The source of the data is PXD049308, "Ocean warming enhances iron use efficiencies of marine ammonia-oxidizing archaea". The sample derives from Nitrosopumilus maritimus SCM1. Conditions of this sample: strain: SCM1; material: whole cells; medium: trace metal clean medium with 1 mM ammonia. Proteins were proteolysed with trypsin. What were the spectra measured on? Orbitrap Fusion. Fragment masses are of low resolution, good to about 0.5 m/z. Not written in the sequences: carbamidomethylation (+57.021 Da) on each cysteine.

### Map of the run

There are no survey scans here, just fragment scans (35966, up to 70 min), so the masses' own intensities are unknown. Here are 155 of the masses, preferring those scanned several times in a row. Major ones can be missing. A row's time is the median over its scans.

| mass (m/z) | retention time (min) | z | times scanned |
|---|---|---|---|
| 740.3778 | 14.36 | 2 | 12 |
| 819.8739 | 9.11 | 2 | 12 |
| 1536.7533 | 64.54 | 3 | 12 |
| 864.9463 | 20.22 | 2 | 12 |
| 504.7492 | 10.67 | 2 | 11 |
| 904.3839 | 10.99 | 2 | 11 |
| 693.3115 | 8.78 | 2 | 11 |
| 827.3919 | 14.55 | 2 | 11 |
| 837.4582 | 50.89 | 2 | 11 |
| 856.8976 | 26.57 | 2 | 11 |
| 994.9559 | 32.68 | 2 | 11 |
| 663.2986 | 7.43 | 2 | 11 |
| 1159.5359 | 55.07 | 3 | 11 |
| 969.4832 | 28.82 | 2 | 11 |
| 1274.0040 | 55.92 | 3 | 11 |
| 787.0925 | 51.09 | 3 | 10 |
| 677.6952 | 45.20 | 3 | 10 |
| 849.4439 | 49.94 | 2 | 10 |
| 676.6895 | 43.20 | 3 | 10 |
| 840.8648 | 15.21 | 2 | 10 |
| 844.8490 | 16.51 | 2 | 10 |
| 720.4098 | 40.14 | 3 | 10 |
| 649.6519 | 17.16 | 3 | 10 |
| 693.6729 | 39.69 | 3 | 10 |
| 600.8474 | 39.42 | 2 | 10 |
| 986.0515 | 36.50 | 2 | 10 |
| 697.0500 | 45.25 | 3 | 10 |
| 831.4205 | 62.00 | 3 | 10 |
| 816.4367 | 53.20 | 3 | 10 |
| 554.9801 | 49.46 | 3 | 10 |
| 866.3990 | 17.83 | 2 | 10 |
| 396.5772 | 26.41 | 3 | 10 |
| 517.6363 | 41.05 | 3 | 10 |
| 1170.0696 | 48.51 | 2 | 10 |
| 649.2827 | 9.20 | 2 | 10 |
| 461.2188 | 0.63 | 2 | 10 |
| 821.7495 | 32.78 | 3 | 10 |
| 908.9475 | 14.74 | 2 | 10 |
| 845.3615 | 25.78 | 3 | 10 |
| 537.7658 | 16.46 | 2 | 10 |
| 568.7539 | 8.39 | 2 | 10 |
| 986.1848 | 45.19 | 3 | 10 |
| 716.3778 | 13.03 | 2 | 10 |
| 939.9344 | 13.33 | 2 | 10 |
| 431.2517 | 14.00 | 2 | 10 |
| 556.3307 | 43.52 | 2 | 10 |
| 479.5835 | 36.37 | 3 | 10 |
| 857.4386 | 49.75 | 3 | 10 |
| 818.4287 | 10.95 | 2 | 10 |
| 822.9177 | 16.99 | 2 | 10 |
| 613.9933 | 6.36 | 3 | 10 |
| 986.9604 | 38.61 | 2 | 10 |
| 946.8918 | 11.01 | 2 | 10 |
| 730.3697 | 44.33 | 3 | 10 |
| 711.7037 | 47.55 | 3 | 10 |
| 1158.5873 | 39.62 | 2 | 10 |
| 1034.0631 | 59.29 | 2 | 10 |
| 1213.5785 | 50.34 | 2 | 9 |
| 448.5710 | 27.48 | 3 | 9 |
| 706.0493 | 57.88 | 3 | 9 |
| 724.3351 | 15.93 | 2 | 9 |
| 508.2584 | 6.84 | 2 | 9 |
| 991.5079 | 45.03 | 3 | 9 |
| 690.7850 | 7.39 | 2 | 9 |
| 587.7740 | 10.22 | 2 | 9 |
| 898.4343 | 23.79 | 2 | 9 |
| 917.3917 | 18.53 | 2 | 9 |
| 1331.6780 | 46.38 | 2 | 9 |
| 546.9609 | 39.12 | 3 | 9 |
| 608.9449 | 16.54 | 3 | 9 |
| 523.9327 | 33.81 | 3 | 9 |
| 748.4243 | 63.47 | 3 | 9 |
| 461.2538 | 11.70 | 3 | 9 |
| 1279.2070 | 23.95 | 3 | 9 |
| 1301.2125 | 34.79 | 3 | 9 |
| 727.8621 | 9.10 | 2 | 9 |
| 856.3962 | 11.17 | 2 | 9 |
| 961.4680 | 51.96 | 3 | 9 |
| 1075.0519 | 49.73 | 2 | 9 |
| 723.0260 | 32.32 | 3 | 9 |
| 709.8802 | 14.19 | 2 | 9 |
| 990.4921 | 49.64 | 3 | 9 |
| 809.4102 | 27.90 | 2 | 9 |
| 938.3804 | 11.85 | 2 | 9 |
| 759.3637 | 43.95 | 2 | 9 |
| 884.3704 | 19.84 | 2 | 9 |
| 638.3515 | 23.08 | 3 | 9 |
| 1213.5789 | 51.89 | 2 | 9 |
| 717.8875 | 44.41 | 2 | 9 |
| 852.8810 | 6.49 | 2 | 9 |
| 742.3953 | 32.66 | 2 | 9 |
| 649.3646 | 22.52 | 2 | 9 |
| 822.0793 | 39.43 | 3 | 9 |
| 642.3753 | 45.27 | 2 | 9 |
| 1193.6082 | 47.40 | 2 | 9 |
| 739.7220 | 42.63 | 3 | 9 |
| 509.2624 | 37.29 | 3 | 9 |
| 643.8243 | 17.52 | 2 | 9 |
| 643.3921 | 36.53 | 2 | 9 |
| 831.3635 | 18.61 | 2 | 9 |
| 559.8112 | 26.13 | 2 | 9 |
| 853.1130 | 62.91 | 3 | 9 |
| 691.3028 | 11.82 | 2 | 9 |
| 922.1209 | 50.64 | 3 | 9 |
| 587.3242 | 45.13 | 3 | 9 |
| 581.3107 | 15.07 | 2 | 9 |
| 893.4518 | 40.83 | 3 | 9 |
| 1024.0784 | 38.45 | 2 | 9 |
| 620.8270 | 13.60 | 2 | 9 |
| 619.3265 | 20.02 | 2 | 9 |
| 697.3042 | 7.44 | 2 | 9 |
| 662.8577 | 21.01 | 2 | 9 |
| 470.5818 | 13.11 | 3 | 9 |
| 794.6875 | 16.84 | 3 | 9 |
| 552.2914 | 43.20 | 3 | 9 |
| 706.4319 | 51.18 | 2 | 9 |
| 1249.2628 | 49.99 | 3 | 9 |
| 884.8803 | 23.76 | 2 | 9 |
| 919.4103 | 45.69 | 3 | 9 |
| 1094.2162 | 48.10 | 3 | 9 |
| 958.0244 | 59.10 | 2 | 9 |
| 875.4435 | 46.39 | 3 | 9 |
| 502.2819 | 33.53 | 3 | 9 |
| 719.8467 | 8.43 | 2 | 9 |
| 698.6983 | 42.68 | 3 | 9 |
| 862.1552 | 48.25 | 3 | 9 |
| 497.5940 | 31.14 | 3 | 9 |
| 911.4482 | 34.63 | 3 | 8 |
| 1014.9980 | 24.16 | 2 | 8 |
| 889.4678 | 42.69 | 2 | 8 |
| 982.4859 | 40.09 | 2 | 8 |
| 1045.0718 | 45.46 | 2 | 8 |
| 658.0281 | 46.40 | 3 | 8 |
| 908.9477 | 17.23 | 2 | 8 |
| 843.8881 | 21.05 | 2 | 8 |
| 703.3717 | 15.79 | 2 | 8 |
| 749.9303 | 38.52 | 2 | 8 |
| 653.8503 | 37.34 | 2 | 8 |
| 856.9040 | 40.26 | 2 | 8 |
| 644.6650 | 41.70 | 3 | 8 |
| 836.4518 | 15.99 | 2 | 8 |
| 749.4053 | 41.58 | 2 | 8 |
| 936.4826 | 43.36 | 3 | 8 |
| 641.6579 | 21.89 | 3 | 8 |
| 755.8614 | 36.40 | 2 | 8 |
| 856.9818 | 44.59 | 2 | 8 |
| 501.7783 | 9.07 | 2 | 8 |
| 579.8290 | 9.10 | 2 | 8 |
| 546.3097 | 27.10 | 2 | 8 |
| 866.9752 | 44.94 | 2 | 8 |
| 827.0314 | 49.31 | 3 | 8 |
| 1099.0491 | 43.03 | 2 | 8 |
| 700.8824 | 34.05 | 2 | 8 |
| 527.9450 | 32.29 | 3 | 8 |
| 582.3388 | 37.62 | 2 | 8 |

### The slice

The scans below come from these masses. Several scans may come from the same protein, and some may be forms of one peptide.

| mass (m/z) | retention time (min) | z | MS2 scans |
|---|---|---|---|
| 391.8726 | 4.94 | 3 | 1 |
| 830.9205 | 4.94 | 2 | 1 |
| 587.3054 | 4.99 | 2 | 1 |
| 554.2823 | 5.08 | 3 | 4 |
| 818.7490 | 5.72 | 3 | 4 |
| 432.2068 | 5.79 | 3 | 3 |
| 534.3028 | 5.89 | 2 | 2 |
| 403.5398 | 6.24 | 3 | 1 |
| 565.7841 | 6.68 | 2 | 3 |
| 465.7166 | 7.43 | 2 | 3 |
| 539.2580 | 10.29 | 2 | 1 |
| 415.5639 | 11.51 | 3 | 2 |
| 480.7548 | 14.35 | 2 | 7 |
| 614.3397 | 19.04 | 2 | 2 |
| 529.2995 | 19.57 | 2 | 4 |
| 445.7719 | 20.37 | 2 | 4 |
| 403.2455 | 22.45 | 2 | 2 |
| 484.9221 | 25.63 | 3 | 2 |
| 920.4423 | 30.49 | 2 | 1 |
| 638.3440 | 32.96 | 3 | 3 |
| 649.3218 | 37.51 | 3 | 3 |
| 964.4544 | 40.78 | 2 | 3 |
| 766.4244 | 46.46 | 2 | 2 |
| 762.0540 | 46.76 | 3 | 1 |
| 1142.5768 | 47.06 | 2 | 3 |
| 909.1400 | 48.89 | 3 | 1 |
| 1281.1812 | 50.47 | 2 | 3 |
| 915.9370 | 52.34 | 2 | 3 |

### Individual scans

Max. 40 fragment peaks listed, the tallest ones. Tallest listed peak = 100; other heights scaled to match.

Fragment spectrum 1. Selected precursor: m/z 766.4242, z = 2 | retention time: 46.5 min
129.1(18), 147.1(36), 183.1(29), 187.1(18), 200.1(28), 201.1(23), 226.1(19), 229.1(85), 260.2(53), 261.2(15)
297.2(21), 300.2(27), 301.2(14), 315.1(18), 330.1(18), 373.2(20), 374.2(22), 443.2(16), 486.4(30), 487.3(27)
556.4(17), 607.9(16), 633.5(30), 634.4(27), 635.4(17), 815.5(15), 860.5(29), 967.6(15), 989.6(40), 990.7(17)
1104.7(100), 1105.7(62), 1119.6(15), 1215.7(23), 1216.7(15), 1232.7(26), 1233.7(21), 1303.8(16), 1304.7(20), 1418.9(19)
Likeliest peptide: LDAQDENLFLILK
Estimated confidence: 99%
Not ruled out: -
Fragment annotation: 147.1 = y1, 260.2 = y2, 373.2 = y3, 486.4 = y4, 633.5 = y5, 374.2 = y6 2+, 860.5 = y7, 989.6 = y8, 1104.7 = y9, 1232.7 = y10, 1303.8 = y11, 1418.9 = y12, 229.1 = b2, 300.2 = b3, 129.1 = y1-H2O, 1215.7 = y10-NH3, 607.9 = y10-H2O 2+, 990.7 = y8 13C, 1105.7 = y9 13C, 1216.7 = y10-NH3 13C, 1233.7 = y10 13C

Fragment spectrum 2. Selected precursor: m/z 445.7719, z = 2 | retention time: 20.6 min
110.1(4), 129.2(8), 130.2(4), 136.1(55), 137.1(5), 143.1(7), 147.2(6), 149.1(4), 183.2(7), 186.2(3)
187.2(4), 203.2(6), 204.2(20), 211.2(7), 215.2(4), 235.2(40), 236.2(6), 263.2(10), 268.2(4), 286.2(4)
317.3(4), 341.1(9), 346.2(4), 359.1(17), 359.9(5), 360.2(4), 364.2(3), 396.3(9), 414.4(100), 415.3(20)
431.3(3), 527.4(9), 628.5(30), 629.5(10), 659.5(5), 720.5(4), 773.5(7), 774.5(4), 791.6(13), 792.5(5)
Likeliest peptide: VYTIPLGK
Estimated confidence: 99%
Not ruled out: -
Fragment annotation: 147.2 = y1, 204.2 = y2, 317.3 = y3, 414.4 = y4, 527.4 = y5, 628.5 = y6, 791.6 = y7, 263.2 = b2, 364.2 = b3, 129.2 = y1-H2O, 186.2 = y2-H2O, 187.2 = y2-NH3, 773.5 = y7-H2O, 346.2 = b3-H2O, 235.2 = a2, 659.5 = a6, 396.3 = y7 2+ or y4-H2O, 136.1 = imm Y, 415.3 = y4 13C, 629.5 = y6 13C, 792.5 = y7 13C

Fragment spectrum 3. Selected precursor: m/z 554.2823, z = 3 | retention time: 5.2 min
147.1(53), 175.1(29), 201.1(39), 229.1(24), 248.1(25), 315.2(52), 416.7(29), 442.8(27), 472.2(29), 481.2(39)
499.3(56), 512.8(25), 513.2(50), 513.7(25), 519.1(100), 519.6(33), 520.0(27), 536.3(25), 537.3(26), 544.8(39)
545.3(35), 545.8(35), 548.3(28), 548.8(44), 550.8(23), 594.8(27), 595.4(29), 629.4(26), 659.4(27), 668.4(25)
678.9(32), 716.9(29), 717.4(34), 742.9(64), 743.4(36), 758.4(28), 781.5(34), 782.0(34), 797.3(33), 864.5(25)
Likeliest peptide: VEDKVEEPTKEETK
Estimated confidence: 99%
Not ruled out: -
Fragment annotation: 147.1 = y1, 248.1 = y2, 416.7 = y7 2+, 481.2 = y8 2+, 595.4 = y10 2+, 659.4 = y11 2+, 716.9 = y12 2+, 781.5 = y13 2+, 229.1 = b2, 201.1 = a2, 548.3 = p-H2O 3+

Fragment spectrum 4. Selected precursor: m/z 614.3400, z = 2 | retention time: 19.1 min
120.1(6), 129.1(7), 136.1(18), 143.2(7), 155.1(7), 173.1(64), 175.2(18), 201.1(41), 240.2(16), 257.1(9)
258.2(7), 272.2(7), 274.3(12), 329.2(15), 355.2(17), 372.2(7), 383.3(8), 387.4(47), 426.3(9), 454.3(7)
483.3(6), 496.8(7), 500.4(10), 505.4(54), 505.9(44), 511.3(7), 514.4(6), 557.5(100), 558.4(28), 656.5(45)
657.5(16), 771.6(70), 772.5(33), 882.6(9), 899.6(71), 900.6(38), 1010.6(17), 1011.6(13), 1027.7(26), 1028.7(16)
Likeliest peptide: AEQQDVGILVR
Estimated confidence: 99%
Not ruled out: -
Fragment annotation: 175.2 = y1, 274.3 = y2, 387.4 = y3, 500.4 = y4, 557.5 = y5, 656.5 = y6, 771.6 = y7, 899.6 = y8, 1027.7 = y9, 514.4 = y9 2+, 201.1 = b2, 329.2 = b3, 257.1 = y2-NH3, 483.3 = y4-NH3, 882.6 = y8-NH3, 1010.6 = y9-NH3, 173.1 = a2, 558.4 = y5 13C, 657.5 = y6 13C, 772.5 = y7 13C, 900.6 = y8 13C, 1011.6 = y9-NH3 13C, 1028.7 = y9 13C

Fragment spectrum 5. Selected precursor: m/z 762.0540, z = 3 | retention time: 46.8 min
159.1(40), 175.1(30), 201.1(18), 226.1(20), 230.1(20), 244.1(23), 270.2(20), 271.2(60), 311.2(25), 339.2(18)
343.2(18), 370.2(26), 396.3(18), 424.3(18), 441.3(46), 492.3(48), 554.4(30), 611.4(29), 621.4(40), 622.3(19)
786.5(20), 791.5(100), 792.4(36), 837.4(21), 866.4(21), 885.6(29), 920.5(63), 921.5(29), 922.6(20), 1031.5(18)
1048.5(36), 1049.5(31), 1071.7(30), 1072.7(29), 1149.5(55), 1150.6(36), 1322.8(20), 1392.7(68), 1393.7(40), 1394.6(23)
Likeliest peptide: AAQVALGPAIGWTQEGLEAMDR
Estimated confidence: 99%
Not ruled out: -
Fragment annotation: 175.1 = y1, 492.3 = y4, 621.4 = y5, 311.2 = y5 2+, 791.5 = y7, 396.3 = y7 2+, 920.5 = y8, 1048.5 = y9, 1149.5 = y10, 1392.7 = y12, 837.4 = y15 2+, 1071.7 = y20 2+, 271.2 = b3, 370.2 = b4, 441.3 = b5, 554.4 = b6, 611.4 = b7, 1031.5 = y9-NH3, 424.3 = b5-NH3, 159.1 = imm W, 622.3 = y5 13C, 792.4 = y7 13C, 921.5 = y8 13C, 1049.5 = y9 13C, 1150.6 = y10 13C, 1393.7 = y12 13C

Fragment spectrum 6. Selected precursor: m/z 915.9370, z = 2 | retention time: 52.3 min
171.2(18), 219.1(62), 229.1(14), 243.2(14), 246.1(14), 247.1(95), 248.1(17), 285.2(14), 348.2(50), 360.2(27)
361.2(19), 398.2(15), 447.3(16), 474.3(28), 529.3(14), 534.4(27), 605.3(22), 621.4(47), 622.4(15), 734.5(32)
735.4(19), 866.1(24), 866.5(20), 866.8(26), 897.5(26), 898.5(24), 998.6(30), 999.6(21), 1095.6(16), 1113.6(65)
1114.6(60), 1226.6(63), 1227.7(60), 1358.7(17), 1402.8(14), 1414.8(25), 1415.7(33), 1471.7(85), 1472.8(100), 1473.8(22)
Likeliest peptide: DMIGGMLDTYLSSVSNK
Estimated confidence: 99%
Not ruled out: -
Fragment annotation: 348.2 = y3, 447.3 = y4, 534.4 = y5, 621.4 = y6, 734.5 = y7, 897.5 = y8, 998.6 = y9, 1113.6 = y10, 1226.6 = y11, 1414.8 = y13, 1471.7 = y14, 247.1 = b2, 360.2 = b3, 474.3 = b5, 605.3 = b6, 243.2 = y2-H2O, 1095.6 = y10-H2O, 229.1 = b2-H2O, 219.1 = a2, 622.4 = y6 13C, 735.4 = y7 13C, 999.6 = y9 13C, 1227.7 = y11 13C

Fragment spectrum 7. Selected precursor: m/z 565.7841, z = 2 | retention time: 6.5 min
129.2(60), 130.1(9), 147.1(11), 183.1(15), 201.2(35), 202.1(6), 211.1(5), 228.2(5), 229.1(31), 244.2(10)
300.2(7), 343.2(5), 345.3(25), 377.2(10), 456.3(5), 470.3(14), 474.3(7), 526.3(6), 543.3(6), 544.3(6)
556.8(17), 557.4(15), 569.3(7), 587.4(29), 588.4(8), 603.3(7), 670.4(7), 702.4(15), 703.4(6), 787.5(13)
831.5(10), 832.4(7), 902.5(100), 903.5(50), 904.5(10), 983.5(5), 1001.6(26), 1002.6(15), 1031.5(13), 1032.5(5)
Likeliest peptide: VEAEVEEPTK
Estimated confidence: 99%
Not ruled out: -
Fragment annotation: 147.1 = y1, 345.3 = y3, 474.3 = y4, 603.3 = y5, 702.4 = y6, 831.5 = y7, 902.5 = y8, 1031.5 = y9, 229.1 = b2, 300.2 = b3, 129.2 = y1-H2O, 456.3 = y4-H2O, 211.1 = b2-H2O, 201.2 = a2, 556.8 = p-H2O 2+, 703.4 = y6 13C, 832.4 = y7 13C, 903.5 = y8 13C, 1032.5 = y9 13C

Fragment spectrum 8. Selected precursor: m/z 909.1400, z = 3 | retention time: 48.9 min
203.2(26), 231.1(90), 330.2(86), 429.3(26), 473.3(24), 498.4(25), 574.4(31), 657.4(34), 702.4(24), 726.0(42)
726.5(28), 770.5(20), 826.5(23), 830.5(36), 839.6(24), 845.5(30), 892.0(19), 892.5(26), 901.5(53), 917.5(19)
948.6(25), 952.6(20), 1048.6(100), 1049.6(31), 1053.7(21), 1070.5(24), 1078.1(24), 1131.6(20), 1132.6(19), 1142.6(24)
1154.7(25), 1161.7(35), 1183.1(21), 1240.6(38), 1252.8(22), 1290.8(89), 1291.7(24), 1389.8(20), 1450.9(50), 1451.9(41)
Likeliest peptide: TEVLEEELMSNPTAQTLEVIHTLK
Estimated confidence: 99%
Not ruled out: -
Fragment annotation: 498.4 = y4, 839.6 = y7, 952.6 = y8, 1053.7 = y9, 1252.8 = y11, 1450.9 = y13, 726.0 = y13 2+, 826.5 = y15 2+, 892.0 = y16 2+, 948.6 = y17 2+, 231.1 = b2, 330.2 = b3, 830.5 = b7, 1161.7 = b10, 1183.1 = b21 2+, 203.2 = a2, 1451.9 = y13 13C

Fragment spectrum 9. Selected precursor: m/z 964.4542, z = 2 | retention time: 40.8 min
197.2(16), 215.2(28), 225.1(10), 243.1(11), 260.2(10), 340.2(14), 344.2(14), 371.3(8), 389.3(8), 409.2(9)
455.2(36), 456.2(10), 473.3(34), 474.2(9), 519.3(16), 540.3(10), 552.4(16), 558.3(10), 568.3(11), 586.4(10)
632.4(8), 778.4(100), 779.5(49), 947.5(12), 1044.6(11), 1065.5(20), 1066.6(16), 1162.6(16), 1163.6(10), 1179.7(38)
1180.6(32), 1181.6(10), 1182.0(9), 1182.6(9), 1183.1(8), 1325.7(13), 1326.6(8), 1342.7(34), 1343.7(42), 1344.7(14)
Likeliest peptide: EIDDLYNTWPEYELK
Estimated confidence: 99%
Not ruled out: -
Fragment annotation: 260.2 = y2, 389.3 = y3, 552.4 = y4, 778.4 = y6, 1065.5 = y8, 1179.7 = y9, 1342.7 = y10, 243.1 = b2, 473.3 = b4, 586.4 = b5, 371.3 = y3-H2O, 1162.6 = y9-NH3, 1325.7 = y10-NH3, 225.1 = b2-H2O, 340.2 = b3-H2O, 455.2 = b4-H2O, 568.3 = b5-H2O, 215.2 = a2, 558.3 = a5, 947.5 = y7-NH3 or b8-NH3, 456.2 = b4-H2O 13C, 474.2 = b4 13C, 779.5 = y6 13C, 1066.6 = y8 13C, 1163.6 = y9-NH3 13C, 1180.6 = y9 13C, 1326.6 = y10-NH3 13C

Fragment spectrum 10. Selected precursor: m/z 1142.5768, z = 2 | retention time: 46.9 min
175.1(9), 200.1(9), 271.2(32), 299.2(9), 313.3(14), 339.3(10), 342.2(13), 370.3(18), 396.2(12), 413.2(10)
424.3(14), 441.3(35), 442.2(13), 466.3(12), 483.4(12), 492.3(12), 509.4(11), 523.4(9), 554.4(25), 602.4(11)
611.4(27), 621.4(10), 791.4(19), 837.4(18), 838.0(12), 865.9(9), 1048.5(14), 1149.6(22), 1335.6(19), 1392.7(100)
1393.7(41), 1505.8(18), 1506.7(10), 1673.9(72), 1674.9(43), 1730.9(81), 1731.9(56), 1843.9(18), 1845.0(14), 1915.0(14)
Same neutral mass as scan 5, in a different charge state and at about the same time. Shared peaks include scan 5's y1, y4, y5, y7, y9, y10, y12 and y15 2+.
Likeliest peptide: AAQVALGPAIGWTQEGLEAMDR
Estimated confidence: 99%
Not ruled out: -
Fragment annotation: 175.1 = y1, 492.3 = y4, 621.4 = y5, 791.4 = y7, 1048.5 = y9, 1149.6 = y10, 1335.6 = y11, 1392.7 = y12, 1505.8 = y13, 1673.9 = y15, 837.4 = y15 2+, 1730.9 = y16, 865.9 = y16 2+, 1843.9 = y17, 1915.0 = y18, 271.2 = b3, 370.3 = b4, 441.3 = b5, 554.4 = b6, 611.4 = b7, 424.3 = b5-NH3, 342.2 = a4, 413.2 = a5, 442.2 = b5 13C, 1393.7 = y12 13C, 1506.7 = y13 13C, 1674.9 = y15 13C, 1731.9 = y16 13C, 1845.0 = y17 13C

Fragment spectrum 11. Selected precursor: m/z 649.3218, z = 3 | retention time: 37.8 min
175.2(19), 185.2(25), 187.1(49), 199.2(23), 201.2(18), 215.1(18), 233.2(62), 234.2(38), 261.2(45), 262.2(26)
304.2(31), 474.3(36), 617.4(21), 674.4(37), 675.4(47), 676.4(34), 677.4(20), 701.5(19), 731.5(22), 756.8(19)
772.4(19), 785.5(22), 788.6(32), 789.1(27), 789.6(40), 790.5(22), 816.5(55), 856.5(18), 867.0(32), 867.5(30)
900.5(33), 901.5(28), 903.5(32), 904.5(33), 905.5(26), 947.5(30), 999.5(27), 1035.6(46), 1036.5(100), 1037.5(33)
Likeliest peptide: DVYGHTVQVMDNIEGLR
Estimated confidence: 99%
Not ruled out: -
Fragment annotation: 175.2 = y1, 474.3 = y4, 701.5 = y6, 816.5 = y7, 947.5 = y8, 756.8 = y13 2+, 215.1 = b2, 772.4 = b7, 900.5 = b8, 999.5 = b9, 187.1 = a2

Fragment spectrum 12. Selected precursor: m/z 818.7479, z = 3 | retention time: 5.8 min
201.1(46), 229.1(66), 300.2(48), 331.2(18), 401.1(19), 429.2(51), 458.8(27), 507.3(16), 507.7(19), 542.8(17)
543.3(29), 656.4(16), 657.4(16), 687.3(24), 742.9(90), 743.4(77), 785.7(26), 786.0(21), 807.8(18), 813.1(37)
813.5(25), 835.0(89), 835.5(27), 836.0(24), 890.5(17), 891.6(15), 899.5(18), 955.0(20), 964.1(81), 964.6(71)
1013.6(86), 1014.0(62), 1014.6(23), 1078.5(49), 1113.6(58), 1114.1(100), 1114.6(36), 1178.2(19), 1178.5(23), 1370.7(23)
Likeliest peptide: VEAEVEEPTKEEAPAKEEKPSK
Estimated confidence: 99%
Not ruled out: -
Fragment annotation: 331.2 = y3, 458.8 = y8 2+, 1013.6 = y9, 507.3 = y9 2+, 542.8 = y10 2+, 835.0 = y15 2+, 964.1 = y17 2+, 1078.5 = y19 2+, 1114.1 = y20 2+, 742.9 = y20 3+, 1178.5 = y21 2+, 786.0 = y21 3+, 229.1 = b2, 300.2 = b3, 429.2 = b4, 1370.7 = b12, 890.5 = y16-H2O 2+, 955.0 = y17-H2O 2+, 201.1 = a2, 899.5 = y16 2+ or y8-NH3, 813.1 = p-H2O 3+

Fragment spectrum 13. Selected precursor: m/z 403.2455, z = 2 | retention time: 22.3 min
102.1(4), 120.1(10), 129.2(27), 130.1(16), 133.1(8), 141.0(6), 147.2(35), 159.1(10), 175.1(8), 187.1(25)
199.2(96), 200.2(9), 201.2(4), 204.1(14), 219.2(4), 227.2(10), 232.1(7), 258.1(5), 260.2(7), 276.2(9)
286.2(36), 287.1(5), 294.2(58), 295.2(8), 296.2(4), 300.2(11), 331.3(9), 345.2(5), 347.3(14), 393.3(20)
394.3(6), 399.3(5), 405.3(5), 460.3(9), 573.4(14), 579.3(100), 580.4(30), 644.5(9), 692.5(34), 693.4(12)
Likeliest peptide: LIGEVFK
Estimated confidence: 99%
Not ruled out: -
Fragment annotation: 147.2 = y1, 294.2 = y2, 393.3 = y3, 579.3 = y5, 692.5 = y6, 227.2 = b2, 129.2 = y1-H2O, 276.2 = y2-H2O, 199.2 = a2, 120.1 = imm F, 580.4 = y5 13C, 693.4 = y6 13C

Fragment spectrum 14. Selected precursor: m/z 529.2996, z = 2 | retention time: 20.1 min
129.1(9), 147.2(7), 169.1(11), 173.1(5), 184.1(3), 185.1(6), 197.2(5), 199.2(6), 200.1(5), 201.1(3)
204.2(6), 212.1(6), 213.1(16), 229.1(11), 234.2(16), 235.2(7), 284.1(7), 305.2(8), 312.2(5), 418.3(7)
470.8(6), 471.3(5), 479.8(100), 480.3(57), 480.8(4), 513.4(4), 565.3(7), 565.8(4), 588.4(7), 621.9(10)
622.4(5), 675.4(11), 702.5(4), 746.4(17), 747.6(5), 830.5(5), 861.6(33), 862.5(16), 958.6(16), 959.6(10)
Likeliest peptide: VPDASGILTGK
Estimated confidence: 99%
Not ruled out: -
Fragment annotation: 147.2 = y1, 204.2 = y2, 305.2 = y3, 418.3 = y4, 588.4 = y6, 675.4 = y7, 746.4 = y8, 861.6 = y9, 958.6 = y10, 479.8 = y10 2+, 197.2 = b2, 312.2 = b3, 129.1 = y1-H2O, 513.4 = y5-H2O, 470.8 = y10-H2O 2+, 622.4 = b7-H2O, 169.1 = a2, 284.1 = a3, 747.6 = y8 13C, 862.5 = y9 13C, 959.6 = y10 13C

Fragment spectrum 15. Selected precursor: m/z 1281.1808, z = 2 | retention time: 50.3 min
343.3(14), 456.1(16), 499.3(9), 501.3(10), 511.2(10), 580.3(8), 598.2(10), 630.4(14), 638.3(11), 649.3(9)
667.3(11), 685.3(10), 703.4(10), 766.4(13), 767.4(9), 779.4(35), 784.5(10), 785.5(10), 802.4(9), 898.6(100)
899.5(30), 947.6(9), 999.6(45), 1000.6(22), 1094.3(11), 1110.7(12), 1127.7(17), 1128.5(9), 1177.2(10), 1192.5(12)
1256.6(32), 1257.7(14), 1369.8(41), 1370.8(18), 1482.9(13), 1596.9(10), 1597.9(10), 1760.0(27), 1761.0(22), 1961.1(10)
Likeliest peptide: SVSSIQTVYNILEQTPGNELIQK
Estimated confidence: 99%
Not ruled out: -
Fragment annotation: 501.3 = y4, 630.4 = y5, 898.6 = y8, 999.6 = y9, 1127.7 = y10, 1256.6 = y11, 1369.8 = y12, 1482.9 = y13, 1596.9 = y14, 1760.0 = y15, 703.4 = b7, 802.4 = b8, 1192.5 = b11, 1761.0 = b16, 1110.7 = y10-NH3, 343.3 = b4-H2O, 456.1 = b5-H2O, 685.3 = b7-H2O, 947.6 = b9-H2O, 784.5 = b8-H2O or y7-NH3, 899.5 = y8 13C, 1000.6 = y9 13C, 1128.5 = y10 13C, 1257.7 = y11 13C, 1370.8 = y12 13C, 1597.9 = y14 13C

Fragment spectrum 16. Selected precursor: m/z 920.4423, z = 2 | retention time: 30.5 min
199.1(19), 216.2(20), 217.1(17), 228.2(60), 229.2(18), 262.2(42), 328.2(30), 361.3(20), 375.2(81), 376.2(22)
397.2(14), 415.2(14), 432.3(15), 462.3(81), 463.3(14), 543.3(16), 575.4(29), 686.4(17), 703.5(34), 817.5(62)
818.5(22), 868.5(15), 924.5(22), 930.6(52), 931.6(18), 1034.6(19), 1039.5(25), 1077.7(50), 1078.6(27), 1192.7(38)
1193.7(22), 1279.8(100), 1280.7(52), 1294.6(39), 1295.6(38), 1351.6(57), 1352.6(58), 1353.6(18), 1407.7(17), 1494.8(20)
Likeliest peptide: ESESQSDFLNQITVSR
Estimated confidence: 99%
Not ruled out: -
Fragment annotation: 262.2 = y2, 361.3 = y3, 462.3 = y4, 575.4 = y5, 703.5 = y6, 817.5 = y7, 930.6 = y8, 1077.7 = y9, 1192.7 = y10, 1279.8 = y11, 1407.7 = y12, 1494.8 = y13, 217.1 = b2, 686.4 = y6-NH3, 199.1 = b2-H2O, 328.2 = b3-H2O, 415.2 = b4-H2O, 543.3 = b5-H2O, 463.3 = y4 13C, 818.5 = y7 13C, 931.6 = y8 13C, 1078.6 = y9 13C, 1193.7 = y10 13C, 1280.7 = y11 13C

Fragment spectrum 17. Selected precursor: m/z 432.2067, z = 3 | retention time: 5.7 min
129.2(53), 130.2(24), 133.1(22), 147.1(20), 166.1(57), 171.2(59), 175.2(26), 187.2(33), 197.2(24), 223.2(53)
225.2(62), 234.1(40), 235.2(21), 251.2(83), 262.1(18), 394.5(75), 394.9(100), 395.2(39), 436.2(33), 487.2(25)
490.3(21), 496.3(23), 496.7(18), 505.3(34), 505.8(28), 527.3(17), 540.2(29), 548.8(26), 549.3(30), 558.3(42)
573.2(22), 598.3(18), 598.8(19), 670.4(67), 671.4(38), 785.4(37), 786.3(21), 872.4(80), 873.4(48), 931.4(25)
Likeliest peptide: IHITCPHCEK
Estimated confidence: 99%
Not ruled out: -
Fragment annotation: 147.1 = y1, 436.2 = y3, 573.2 = y4, 670.4 = y5, 931.4 = y7, 394.9 = y9 3+, 251.2 = b2, 129.2 = y1-H2O, 223.2 = a2, 671.4 = y5 13C

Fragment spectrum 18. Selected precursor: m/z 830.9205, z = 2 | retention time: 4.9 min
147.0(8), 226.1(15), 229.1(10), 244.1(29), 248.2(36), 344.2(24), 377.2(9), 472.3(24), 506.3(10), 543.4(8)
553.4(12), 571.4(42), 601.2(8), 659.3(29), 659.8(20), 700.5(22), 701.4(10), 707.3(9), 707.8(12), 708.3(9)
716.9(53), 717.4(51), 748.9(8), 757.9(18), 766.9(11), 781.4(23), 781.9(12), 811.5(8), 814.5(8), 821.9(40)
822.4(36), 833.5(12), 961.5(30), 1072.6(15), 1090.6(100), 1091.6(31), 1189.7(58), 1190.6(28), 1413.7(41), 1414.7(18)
The same neutral mass as scan 3, in a different charge state and at about the same time. Shared peaks include that scan's b2, y1, y2, y11 2+, y12 2+ and y13 2+.
Likeliest peptide: VEDKVEEPTKEETK
Estimated confidence: 99%
Not ruled out: -
Fragment annotation: 147.0 = y1, 248.2 = y2, 377.2 = y3, 506.3 = y4, 961.5 = y8, 1090.6 = y9, 1189.7 = y10, 659.3 = y11 2+, 716.9 = y12 2+, 781.4 = y13 2+, 229.1 = b2, 344.2 = b3, 472.3 = b4, 571.4 = b5, 700.5 = b6, 1413.7 = b12, 757.9 = b13 2+, 814.5 = y7-H2O, 1072.6 = y9-H2O, 553.4 = b5-H2O, 811.5 = b7-H2O, 543.4 = a5, 821.9 = p-H2O 2+, 701.4 = b6 13C, 1091.6 = y9 13C, 1190.6 = y10 13C

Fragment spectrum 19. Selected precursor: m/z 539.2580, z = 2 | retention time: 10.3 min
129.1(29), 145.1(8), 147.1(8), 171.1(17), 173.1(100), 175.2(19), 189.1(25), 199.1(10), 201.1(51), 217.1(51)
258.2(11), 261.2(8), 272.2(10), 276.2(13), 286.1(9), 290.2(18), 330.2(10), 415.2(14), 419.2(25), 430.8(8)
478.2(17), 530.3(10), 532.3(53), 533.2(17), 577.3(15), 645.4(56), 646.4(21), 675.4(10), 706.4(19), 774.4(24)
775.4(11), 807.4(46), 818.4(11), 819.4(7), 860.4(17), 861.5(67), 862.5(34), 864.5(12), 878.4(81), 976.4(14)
Likeliest peptide: TDSELIEDR
Estimated confidence: 99%
Not ruled out: -
Fragment annotation: 175.2 = y1, 290.2 = y2, 419.2 = y3, 532.3 = y4, 645.4 = y5, 774.4 = y6, 861.5 = y7, 976.4 = y8, 217.1 = b2, 272.2 = y2-H2O, 199.1 = b2-H2O, 286.1 = b3-H2O, 415.2 = b4-H2O, 189.1 = a2, 276.2 = a3, 530.3 = p-H2O 2+, 533.2 = y4 13C, 646.4 = y5 13C, 775.4 = y6 13C, 862.5 = y7 13C

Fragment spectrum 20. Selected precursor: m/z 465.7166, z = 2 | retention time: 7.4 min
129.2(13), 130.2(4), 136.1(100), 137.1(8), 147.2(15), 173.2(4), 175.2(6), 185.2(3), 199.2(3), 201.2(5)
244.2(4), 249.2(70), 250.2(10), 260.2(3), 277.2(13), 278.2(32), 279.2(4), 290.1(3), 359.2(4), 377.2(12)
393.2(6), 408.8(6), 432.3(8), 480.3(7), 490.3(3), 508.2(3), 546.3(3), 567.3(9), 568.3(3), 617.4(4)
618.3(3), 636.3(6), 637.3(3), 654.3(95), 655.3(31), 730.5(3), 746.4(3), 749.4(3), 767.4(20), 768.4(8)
Likeliest peptide: YLSSSDMK
Estimated confidence: 99%
Not ruled out: -
Fragment annotation: 147.2 = y1, 278.2 = y2, 393.2 = y3, 480.3 = y4, 567.3 = y5, 654.3 = y6, 767.4 = y7, 277.2 = b2, 129.2 = y1-H2O, 749.4 = y7-H2O, 249.2 = a2, 568.3 = y5 13C, 655.3 = y6 13C, 768.4 = y7 13C

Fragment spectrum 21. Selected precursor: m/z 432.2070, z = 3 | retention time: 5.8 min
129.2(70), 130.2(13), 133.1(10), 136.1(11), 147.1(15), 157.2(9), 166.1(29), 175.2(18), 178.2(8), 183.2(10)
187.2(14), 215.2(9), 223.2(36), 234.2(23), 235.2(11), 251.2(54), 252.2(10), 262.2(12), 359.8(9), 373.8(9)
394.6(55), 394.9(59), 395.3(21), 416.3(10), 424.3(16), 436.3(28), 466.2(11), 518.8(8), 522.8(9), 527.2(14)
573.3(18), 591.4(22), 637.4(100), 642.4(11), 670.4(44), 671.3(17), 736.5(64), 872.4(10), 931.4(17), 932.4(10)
The same precursor as scan 17 and at about the same time. Shared peaks include scan 17's b2, y1, y3, y4, y5, y7 and y9 3+.
Likeliest peptide: IHITCPHCEK
Estimated confidence: 99%
Not ruled out: -
Fragment annotation: 147.1 = y1, 436.3 = y3, 573.3 = y4, 670.4 = y5, 931.4 = y7, 466.2 = y7 2+, 522.8 = y8 2+, 591.4 = y9 2+, 394.9 = y9 3+, 251.2 = b2, 129.2 = y1-H2O, 223.2 = a2, 671.3 = y5 13C, 932.4 = y7 13C

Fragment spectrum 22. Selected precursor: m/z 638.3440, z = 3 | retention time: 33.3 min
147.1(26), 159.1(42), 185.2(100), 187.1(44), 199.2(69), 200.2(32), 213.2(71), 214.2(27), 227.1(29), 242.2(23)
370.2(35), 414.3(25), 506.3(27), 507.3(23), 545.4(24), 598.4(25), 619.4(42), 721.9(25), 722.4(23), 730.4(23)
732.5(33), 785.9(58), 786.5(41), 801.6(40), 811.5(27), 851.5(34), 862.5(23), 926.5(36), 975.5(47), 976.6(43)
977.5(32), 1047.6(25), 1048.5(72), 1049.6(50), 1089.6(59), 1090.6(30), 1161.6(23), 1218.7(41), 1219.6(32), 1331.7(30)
Likeliest peptide: VLIQQIEYDVNNHTVK
Estimated confidence: 99%
Not ruled out: -
Fragment annotation: 147.1 = y1, 598.4 = y5, 811.5 = y7, 926.5 = y8, 1089.6 = y9, 545.4 = y9 2+, 1218.7 = y10, 1331.7 = y11, 730.4 = y12 2+, 213.2 = b2, 185.2 = a2, 1090.6 = y9 13C, 1219.6 = y10 13C

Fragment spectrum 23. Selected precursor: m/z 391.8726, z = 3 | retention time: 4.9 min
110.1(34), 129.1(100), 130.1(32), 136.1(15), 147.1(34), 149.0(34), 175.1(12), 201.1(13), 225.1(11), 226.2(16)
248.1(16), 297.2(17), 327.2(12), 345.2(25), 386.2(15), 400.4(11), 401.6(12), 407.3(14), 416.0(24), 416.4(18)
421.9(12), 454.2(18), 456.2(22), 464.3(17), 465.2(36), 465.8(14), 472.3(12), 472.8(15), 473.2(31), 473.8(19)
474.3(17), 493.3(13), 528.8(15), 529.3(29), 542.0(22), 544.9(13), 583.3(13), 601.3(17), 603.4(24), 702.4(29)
Compared with scan 3, this peptide measures about 487.23 Da lighter. Recurring here: scan 3's y1 and y2. Shifted by that mass, divided by the ion's charge: that scan's y11 2+ to 416.0 (y7 2+ here), y12 2+ to 473.2 (y8 2+ here).
Likeliest peptide: VEDKVEEPTK
Estimated confidence: 99%
Not ruled out: -
Fragment annotation: 147.1 = y1, 248.1 = y2, 345.2 = y3, 474.3 = y4, 603.4 = y5, 702.4 = y6, 416.0 = y7 2+, 473.2 = y8 2+, 472.3 = b4, 129.1 = y1-H2O, 327.2 = y3-H2O, 456.2 = y4-H2O, 454.2 = b4-H2O, 201.1 = a2, 386.2 = p-H2O 3+

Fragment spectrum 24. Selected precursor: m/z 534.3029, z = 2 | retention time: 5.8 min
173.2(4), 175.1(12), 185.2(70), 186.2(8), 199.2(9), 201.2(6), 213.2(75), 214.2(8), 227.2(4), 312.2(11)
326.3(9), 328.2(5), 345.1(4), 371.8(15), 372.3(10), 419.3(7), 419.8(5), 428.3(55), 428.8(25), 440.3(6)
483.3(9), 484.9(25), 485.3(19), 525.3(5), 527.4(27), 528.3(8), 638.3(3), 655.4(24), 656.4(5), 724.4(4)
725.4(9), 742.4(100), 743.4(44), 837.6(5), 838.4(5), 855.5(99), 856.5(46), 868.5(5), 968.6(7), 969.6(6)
Likeliest peptide: VLLSQSQHR
Estimated confidence: 99%
Not ruled out: -
Fragment annotation: 175.1 = y1, 312.2 = y2, 440.3 = y3, 527.4 = y4, 655.4 = y5, 328.2 = y5 2+, 742.4 = y6, 371.8 = y6 2+, 855.5 = y7, 428.3 = y7 2+, 968.6 = y8, 484.9 = y8 2+, 213.2 = b2, 326.3 = b3, 638.3 = y5-NH3, 724.4 = y6-H2O, 725.4 = y6-NH3, 837.6 = y7-H2O, 838.4 = y7-NH3, 419.3 = y7-H2O 2+, 185.2 = a2, 525.3 = p-H2O 2+, 528.3 = y4 13C, 656.4 = y5 13C, 743.4 = y6 13C, 856.5 = y7 13C

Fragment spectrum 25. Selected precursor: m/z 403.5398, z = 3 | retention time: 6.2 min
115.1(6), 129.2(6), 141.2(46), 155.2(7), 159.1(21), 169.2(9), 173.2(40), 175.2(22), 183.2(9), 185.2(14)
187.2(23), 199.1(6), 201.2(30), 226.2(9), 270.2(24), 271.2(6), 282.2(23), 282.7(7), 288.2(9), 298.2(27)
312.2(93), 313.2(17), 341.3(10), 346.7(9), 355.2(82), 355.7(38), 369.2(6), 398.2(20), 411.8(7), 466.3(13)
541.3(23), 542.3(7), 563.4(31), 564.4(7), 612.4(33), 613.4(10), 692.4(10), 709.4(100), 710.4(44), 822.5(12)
Likeliest peptide: ADTVIPANDHR
Estimated confidence: 99%
Not ruled out: -
Fragment annotation: 175.2 = y1, 312.2 = y2, 541.3 = y4, 612.4 = y5, 709.4 = y6, 355.2 = y6 2+, 822.5 = y7, 411.8 = y7 2+, 187.2 = b2, 288.2 = b3, 692.4 = y6-NH3, 169.2 = b2-H2O, 270.2 = b3-H2O, 369.2 = b4-H2O, 159.1 = a2, 542.3 = y4 13C, 613.4 = y5 13C, 710.4 = y6 13C

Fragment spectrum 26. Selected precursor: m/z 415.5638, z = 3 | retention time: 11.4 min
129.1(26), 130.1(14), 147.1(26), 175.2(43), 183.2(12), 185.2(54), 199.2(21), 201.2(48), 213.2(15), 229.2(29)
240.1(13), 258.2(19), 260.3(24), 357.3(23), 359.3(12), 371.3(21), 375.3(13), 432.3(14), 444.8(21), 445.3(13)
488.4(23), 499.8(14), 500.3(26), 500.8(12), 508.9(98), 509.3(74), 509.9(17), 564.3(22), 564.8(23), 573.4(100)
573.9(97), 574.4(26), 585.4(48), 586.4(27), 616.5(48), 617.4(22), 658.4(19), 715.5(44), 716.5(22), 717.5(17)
Likeliest peptide: VEQFRPIAER
Estimated confidence: 99%
Not ruled out: -
Fragment annotation: 175.2 = y1, 375.3 = y3, 488.4 = y4, 585.4 = y5, 371.3 = y6 2+, 444.8 = y7 2+, 508.9 = y8 2+, 573.4 = y9 2+, 229.2 = b2, 357.3 = b3, 201.2 = a2

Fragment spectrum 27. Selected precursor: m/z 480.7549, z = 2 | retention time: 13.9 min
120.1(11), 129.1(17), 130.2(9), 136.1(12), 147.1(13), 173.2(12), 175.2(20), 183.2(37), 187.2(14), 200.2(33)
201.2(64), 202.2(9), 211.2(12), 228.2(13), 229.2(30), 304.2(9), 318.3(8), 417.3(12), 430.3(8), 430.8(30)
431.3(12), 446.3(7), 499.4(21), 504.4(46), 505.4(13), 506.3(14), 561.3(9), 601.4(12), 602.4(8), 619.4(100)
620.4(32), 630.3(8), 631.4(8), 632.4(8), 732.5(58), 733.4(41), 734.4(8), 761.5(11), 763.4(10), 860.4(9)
Likeliest peptide: EVIDSLER
Estimated confidence: 99%
Not ruled out: -
Fragment annotation: 175.2 = y1, 304.2 = y2, 417.3 = y3, 504.4 = y4, 619.4 = y5, 732.5 = y6, 229.2 = b2, 601.4 = y5-H2O, 211.2 = b2-H2O, 201.2 = a2, 505.4 = y4 13C, 620.4 = y5 13C

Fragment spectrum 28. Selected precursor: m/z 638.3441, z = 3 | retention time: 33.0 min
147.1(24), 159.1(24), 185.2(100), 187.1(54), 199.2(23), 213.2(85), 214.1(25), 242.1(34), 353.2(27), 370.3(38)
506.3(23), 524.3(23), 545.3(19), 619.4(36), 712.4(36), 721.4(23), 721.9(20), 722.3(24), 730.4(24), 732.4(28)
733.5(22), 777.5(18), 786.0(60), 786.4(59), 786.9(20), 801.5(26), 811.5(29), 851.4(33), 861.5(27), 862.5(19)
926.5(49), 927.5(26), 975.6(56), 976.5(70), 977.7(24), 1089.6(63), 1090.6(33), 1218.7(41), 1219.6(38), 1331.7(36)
The same precursor as scan 22 and at about the same time. Shared peaks include scan 22's y1, y7, y8, y9, y9 2+, y10, y11 and y12 2+.
Likeliest peptide: VLIQQIEYDVNNHTVK
Estimated confidence: 99%
Not ruled out: -
Fragment annotation: 147.1 = y1, 712.4 = y6, 811.5 = y7, 926.5 = y8, 1089.6 = y9, 545.3 = y9 2+, 1218.7 = y10, 1331.7 = y11, 730.4 = y12 2+, 851.4 = y14 2+, 213.2 = b2, 721.4 = y12-H2O 2+, 185.2 = a2, 927.5 = y8 13C, 1090.6 = y9 13C, 1219.6 = y10 13C

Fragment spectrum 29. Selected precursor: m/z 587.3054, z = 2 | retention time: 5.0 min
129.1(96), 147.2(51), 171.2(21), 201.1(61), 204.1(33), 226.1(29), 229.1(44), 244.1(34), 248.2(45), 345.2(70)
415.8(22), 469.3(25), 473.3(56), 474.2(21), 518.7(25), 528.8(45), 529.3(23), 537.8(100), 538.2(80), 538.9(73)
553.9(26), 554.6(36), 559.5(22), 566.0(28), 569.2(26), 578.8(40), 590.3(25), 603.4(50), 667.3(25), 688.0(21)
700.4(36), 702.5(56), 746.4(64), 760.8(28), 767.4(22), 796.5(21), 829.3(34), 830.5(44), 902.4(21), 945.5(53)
Same neutral mass as scan 23, at another charge and at about the same time. The peaks in common include that scan's y1, y2, y3, y4, y5, y6, y7 2+ and y8 2+.
Likeliest peptide: VEDKVEEPTK
Estimated confidence: 99%
Not ruled out: -
Fragment annotation: 147.2 = y1, 248.2 = y2, 345.2 = y3, 474.2 = y4, 603.4 = y5, 702.5 = y6, 830.5 = y7, 415.8 = y7 2+, 945.5 = y8, 473.3 = y8 2+, 537.8 = y9 2+, 229.1 = b2, 700.4 = b6, 829.3 = b7, 129.1 = y1-H2O, 201.1 = a2

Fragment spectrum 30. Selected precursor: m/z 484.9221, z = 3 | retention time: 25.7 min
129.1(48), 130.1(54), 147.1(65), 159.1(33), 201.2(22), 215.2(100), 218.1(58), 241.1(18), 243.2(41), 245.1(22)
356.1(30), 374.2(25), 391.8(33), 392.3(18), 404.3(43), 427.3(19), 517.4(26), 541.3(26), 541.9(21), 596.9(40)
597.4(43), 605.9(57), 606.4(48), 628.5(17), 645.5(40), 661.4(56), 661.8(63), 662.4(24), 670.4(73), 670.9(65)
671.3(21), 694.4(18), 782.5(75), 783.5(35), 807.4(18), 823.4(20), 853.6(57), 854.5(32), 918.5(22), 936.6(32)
Likeliest peptide: IEEDLAHQIWAK
Estimated confidence: 99%
Not ruled out: -
Fragment annotation: 147.1 = y1, 218.1 = y2, 404.3 = y3, 517.4 = y4, 645.5 = y5, 782.5 = y6, 391.8 = y6 2+, 853.6 = y7, 427.3 = y7 2+, 541.3 = y9 2+, 605.9 = y10 2+, 670.4 = y11 2+, 243.2 = b2, 936.6 = b8, 129.1 = y1-H2O, 201.2 = y2-NH3, 628.5 = y5-NH3, 918.5 = b8-H2O, 215.2 = a2, 159.1 = imm W, 783.5 = y6 13C, 854.5 = y7 13C

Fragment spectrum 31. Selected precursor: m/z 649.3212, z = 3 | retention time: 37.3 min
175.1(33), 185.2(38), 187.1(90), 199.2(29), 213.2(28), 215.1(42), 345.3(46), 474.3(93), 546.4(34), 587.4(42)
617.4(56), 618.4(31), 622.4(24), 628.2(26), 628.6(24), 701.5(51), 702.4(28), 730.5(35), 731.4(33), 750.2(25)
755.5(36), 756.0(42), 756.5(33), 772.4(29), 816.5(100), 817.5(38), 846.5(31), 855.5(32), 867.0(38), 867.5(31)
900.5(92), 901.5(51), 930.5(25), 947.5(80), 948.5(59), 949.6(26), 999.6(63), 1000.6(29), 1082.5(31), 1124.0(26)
The same precursor as scan 11. Recurring here: that scan's b7, b8, b9, y1, y4, y6, y7 and y8.
Likeliest peptide: DVYGHTVQVMDNIEGLR
Estimated confidence: 99%
Not ruled out: -
Fragment annotation: 175.1 = y1, 345.3 = y3, 474.3 = y4, 587.4 = y5, 701.5 = y6, 816.5 = y7, 947.5 = y8, 215.1 = b2, 772.4 = b7, 900.5 = b8, 999.6 = b9, 930.5 = y8-NH3, 628.6 = y11-H2O 2+, 187.1 = a2, 702.4 = y6 13C, 817.5 = y7 13C, 901.5 = b8 13C, 948.5 = y8 13C, 1000.6 = b9 13C

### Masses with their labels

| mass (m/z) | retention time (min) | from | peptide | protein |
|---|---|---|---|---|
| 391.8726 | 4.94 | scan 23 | VEDKVEEPTK | rpl31e |
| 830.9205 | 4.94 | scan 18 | VEDKVEEPTKEETK | rpl31e |
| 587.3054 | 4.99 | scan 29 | VEDKVEEPTK | rpl31e |
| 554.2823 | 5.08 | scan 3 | VEDKVEEPTKEETK | rpl31e |
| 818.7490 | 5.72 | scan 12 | VEAEVEEPTKEEAPAKEEKPSK | rpl31e |
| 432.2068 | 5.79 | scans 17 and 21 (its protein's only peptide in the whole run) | IHITCPHCEK | Uncharacterized protein (A9A1A4) (rests on one peptide) |
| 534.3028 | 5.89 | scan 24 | VLLSQSQHR | rpl31e |
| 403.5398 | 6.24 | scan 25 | ADTVIPANDHR | Aldo/keto reductase (A9A1Z7) |
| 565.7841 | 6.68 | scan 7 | VEAEVEEPTK | rpl31e |
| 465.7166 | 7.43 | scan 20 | YLSSSDMK | Aldo/keto reductase (A9A1Z7) |
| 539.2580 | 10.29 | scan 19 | TDSELIEDR | corA |
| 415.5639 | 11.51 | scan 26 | VEQFRPIAER | Aldo/keto reductase (A9A1Z7) |
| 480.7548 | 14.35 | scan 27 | EVIDSLER | corA |
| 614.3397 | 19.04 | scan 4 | AEQQDVGILVR | Aldo/keto reductase (A9A1Z7) |
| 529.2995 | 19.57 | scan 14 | VPDASGILTGK | Aldo/keto reductase (A9A1Z7) |
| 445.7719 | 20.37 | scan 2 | VYTIPLGK | rpl31e |
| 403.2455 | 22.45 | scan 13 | LIGEVFK | Aldo/keto reductase (A9A1Z7) |
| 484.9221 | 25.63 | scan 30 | IEEDLAHQIWAK | rpl31e |
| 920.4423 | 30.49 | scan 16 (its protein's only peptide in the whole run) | ESESQSDFLNQITVSR | RecA/RadA recombinase-like protein (A9A126) (rests on one peptide) |
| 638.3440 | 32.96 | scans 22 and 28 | VLIQQIEYDVNNHTVK | corA |
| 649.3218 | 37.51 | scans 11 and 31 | DVYGHTVQVMDNIEGLR | corA |
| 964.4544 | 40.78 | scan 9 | EIDDLYNTWPEYELK | Aldo/keto reductase (A9A1Z7) |
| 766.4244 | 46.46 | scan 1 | LDAQDENLFLILK | corA |
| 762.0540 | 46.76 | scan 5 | AAQVALGPAIGWTQEGLEAMDR | Aldo/keto reductase (A9A1Z7) |
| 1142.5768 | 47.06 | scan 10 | AAQVALGPAIGWTQEGLEAMDR | Aldo/keto reductase (A9A1Z7) |
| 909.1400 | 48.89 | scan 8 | TEVLEEELMSNPTAQTLEVIHTLK | corA |
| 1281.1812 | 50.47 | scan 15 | SVSSIQTVYNILEQTPGNELIQK | Aldo/keto reductase (A9A1Z7) |
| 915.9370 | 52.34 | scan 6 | DMIGGMLDTYLSSVSNK | corA |

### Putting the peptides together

- Scans 1, 6, 8, 11, 19, 22, 27, 28 and 31: 7 peptides of Magnesium transport protein CorA (corA, A9A3H0). These scans cover residues 224-239, 296-308, 388-411, 426-442 and 449-482 of its 547 residues.
- Scans 2, 3, 7, 12, 18, 23, 24, 29 and 30: 7 peptides of Large ribosomal subunit protein eL31 (rpl31e, A9A1I0). These scans cover residues 8-24, 47-58, 101-114 and 128-149 of its 187 residues.
- Scans 4, 5, 9, 10, 13, 14, 15, 20, 25 and 26: 9 peptides of Aldo/keto reductase (Nmar_0514, A9A1Z7). These scans cover residues 66-72, 157-178, 180-224, 227-237, 252-261 and 304-326 of its 332 residues.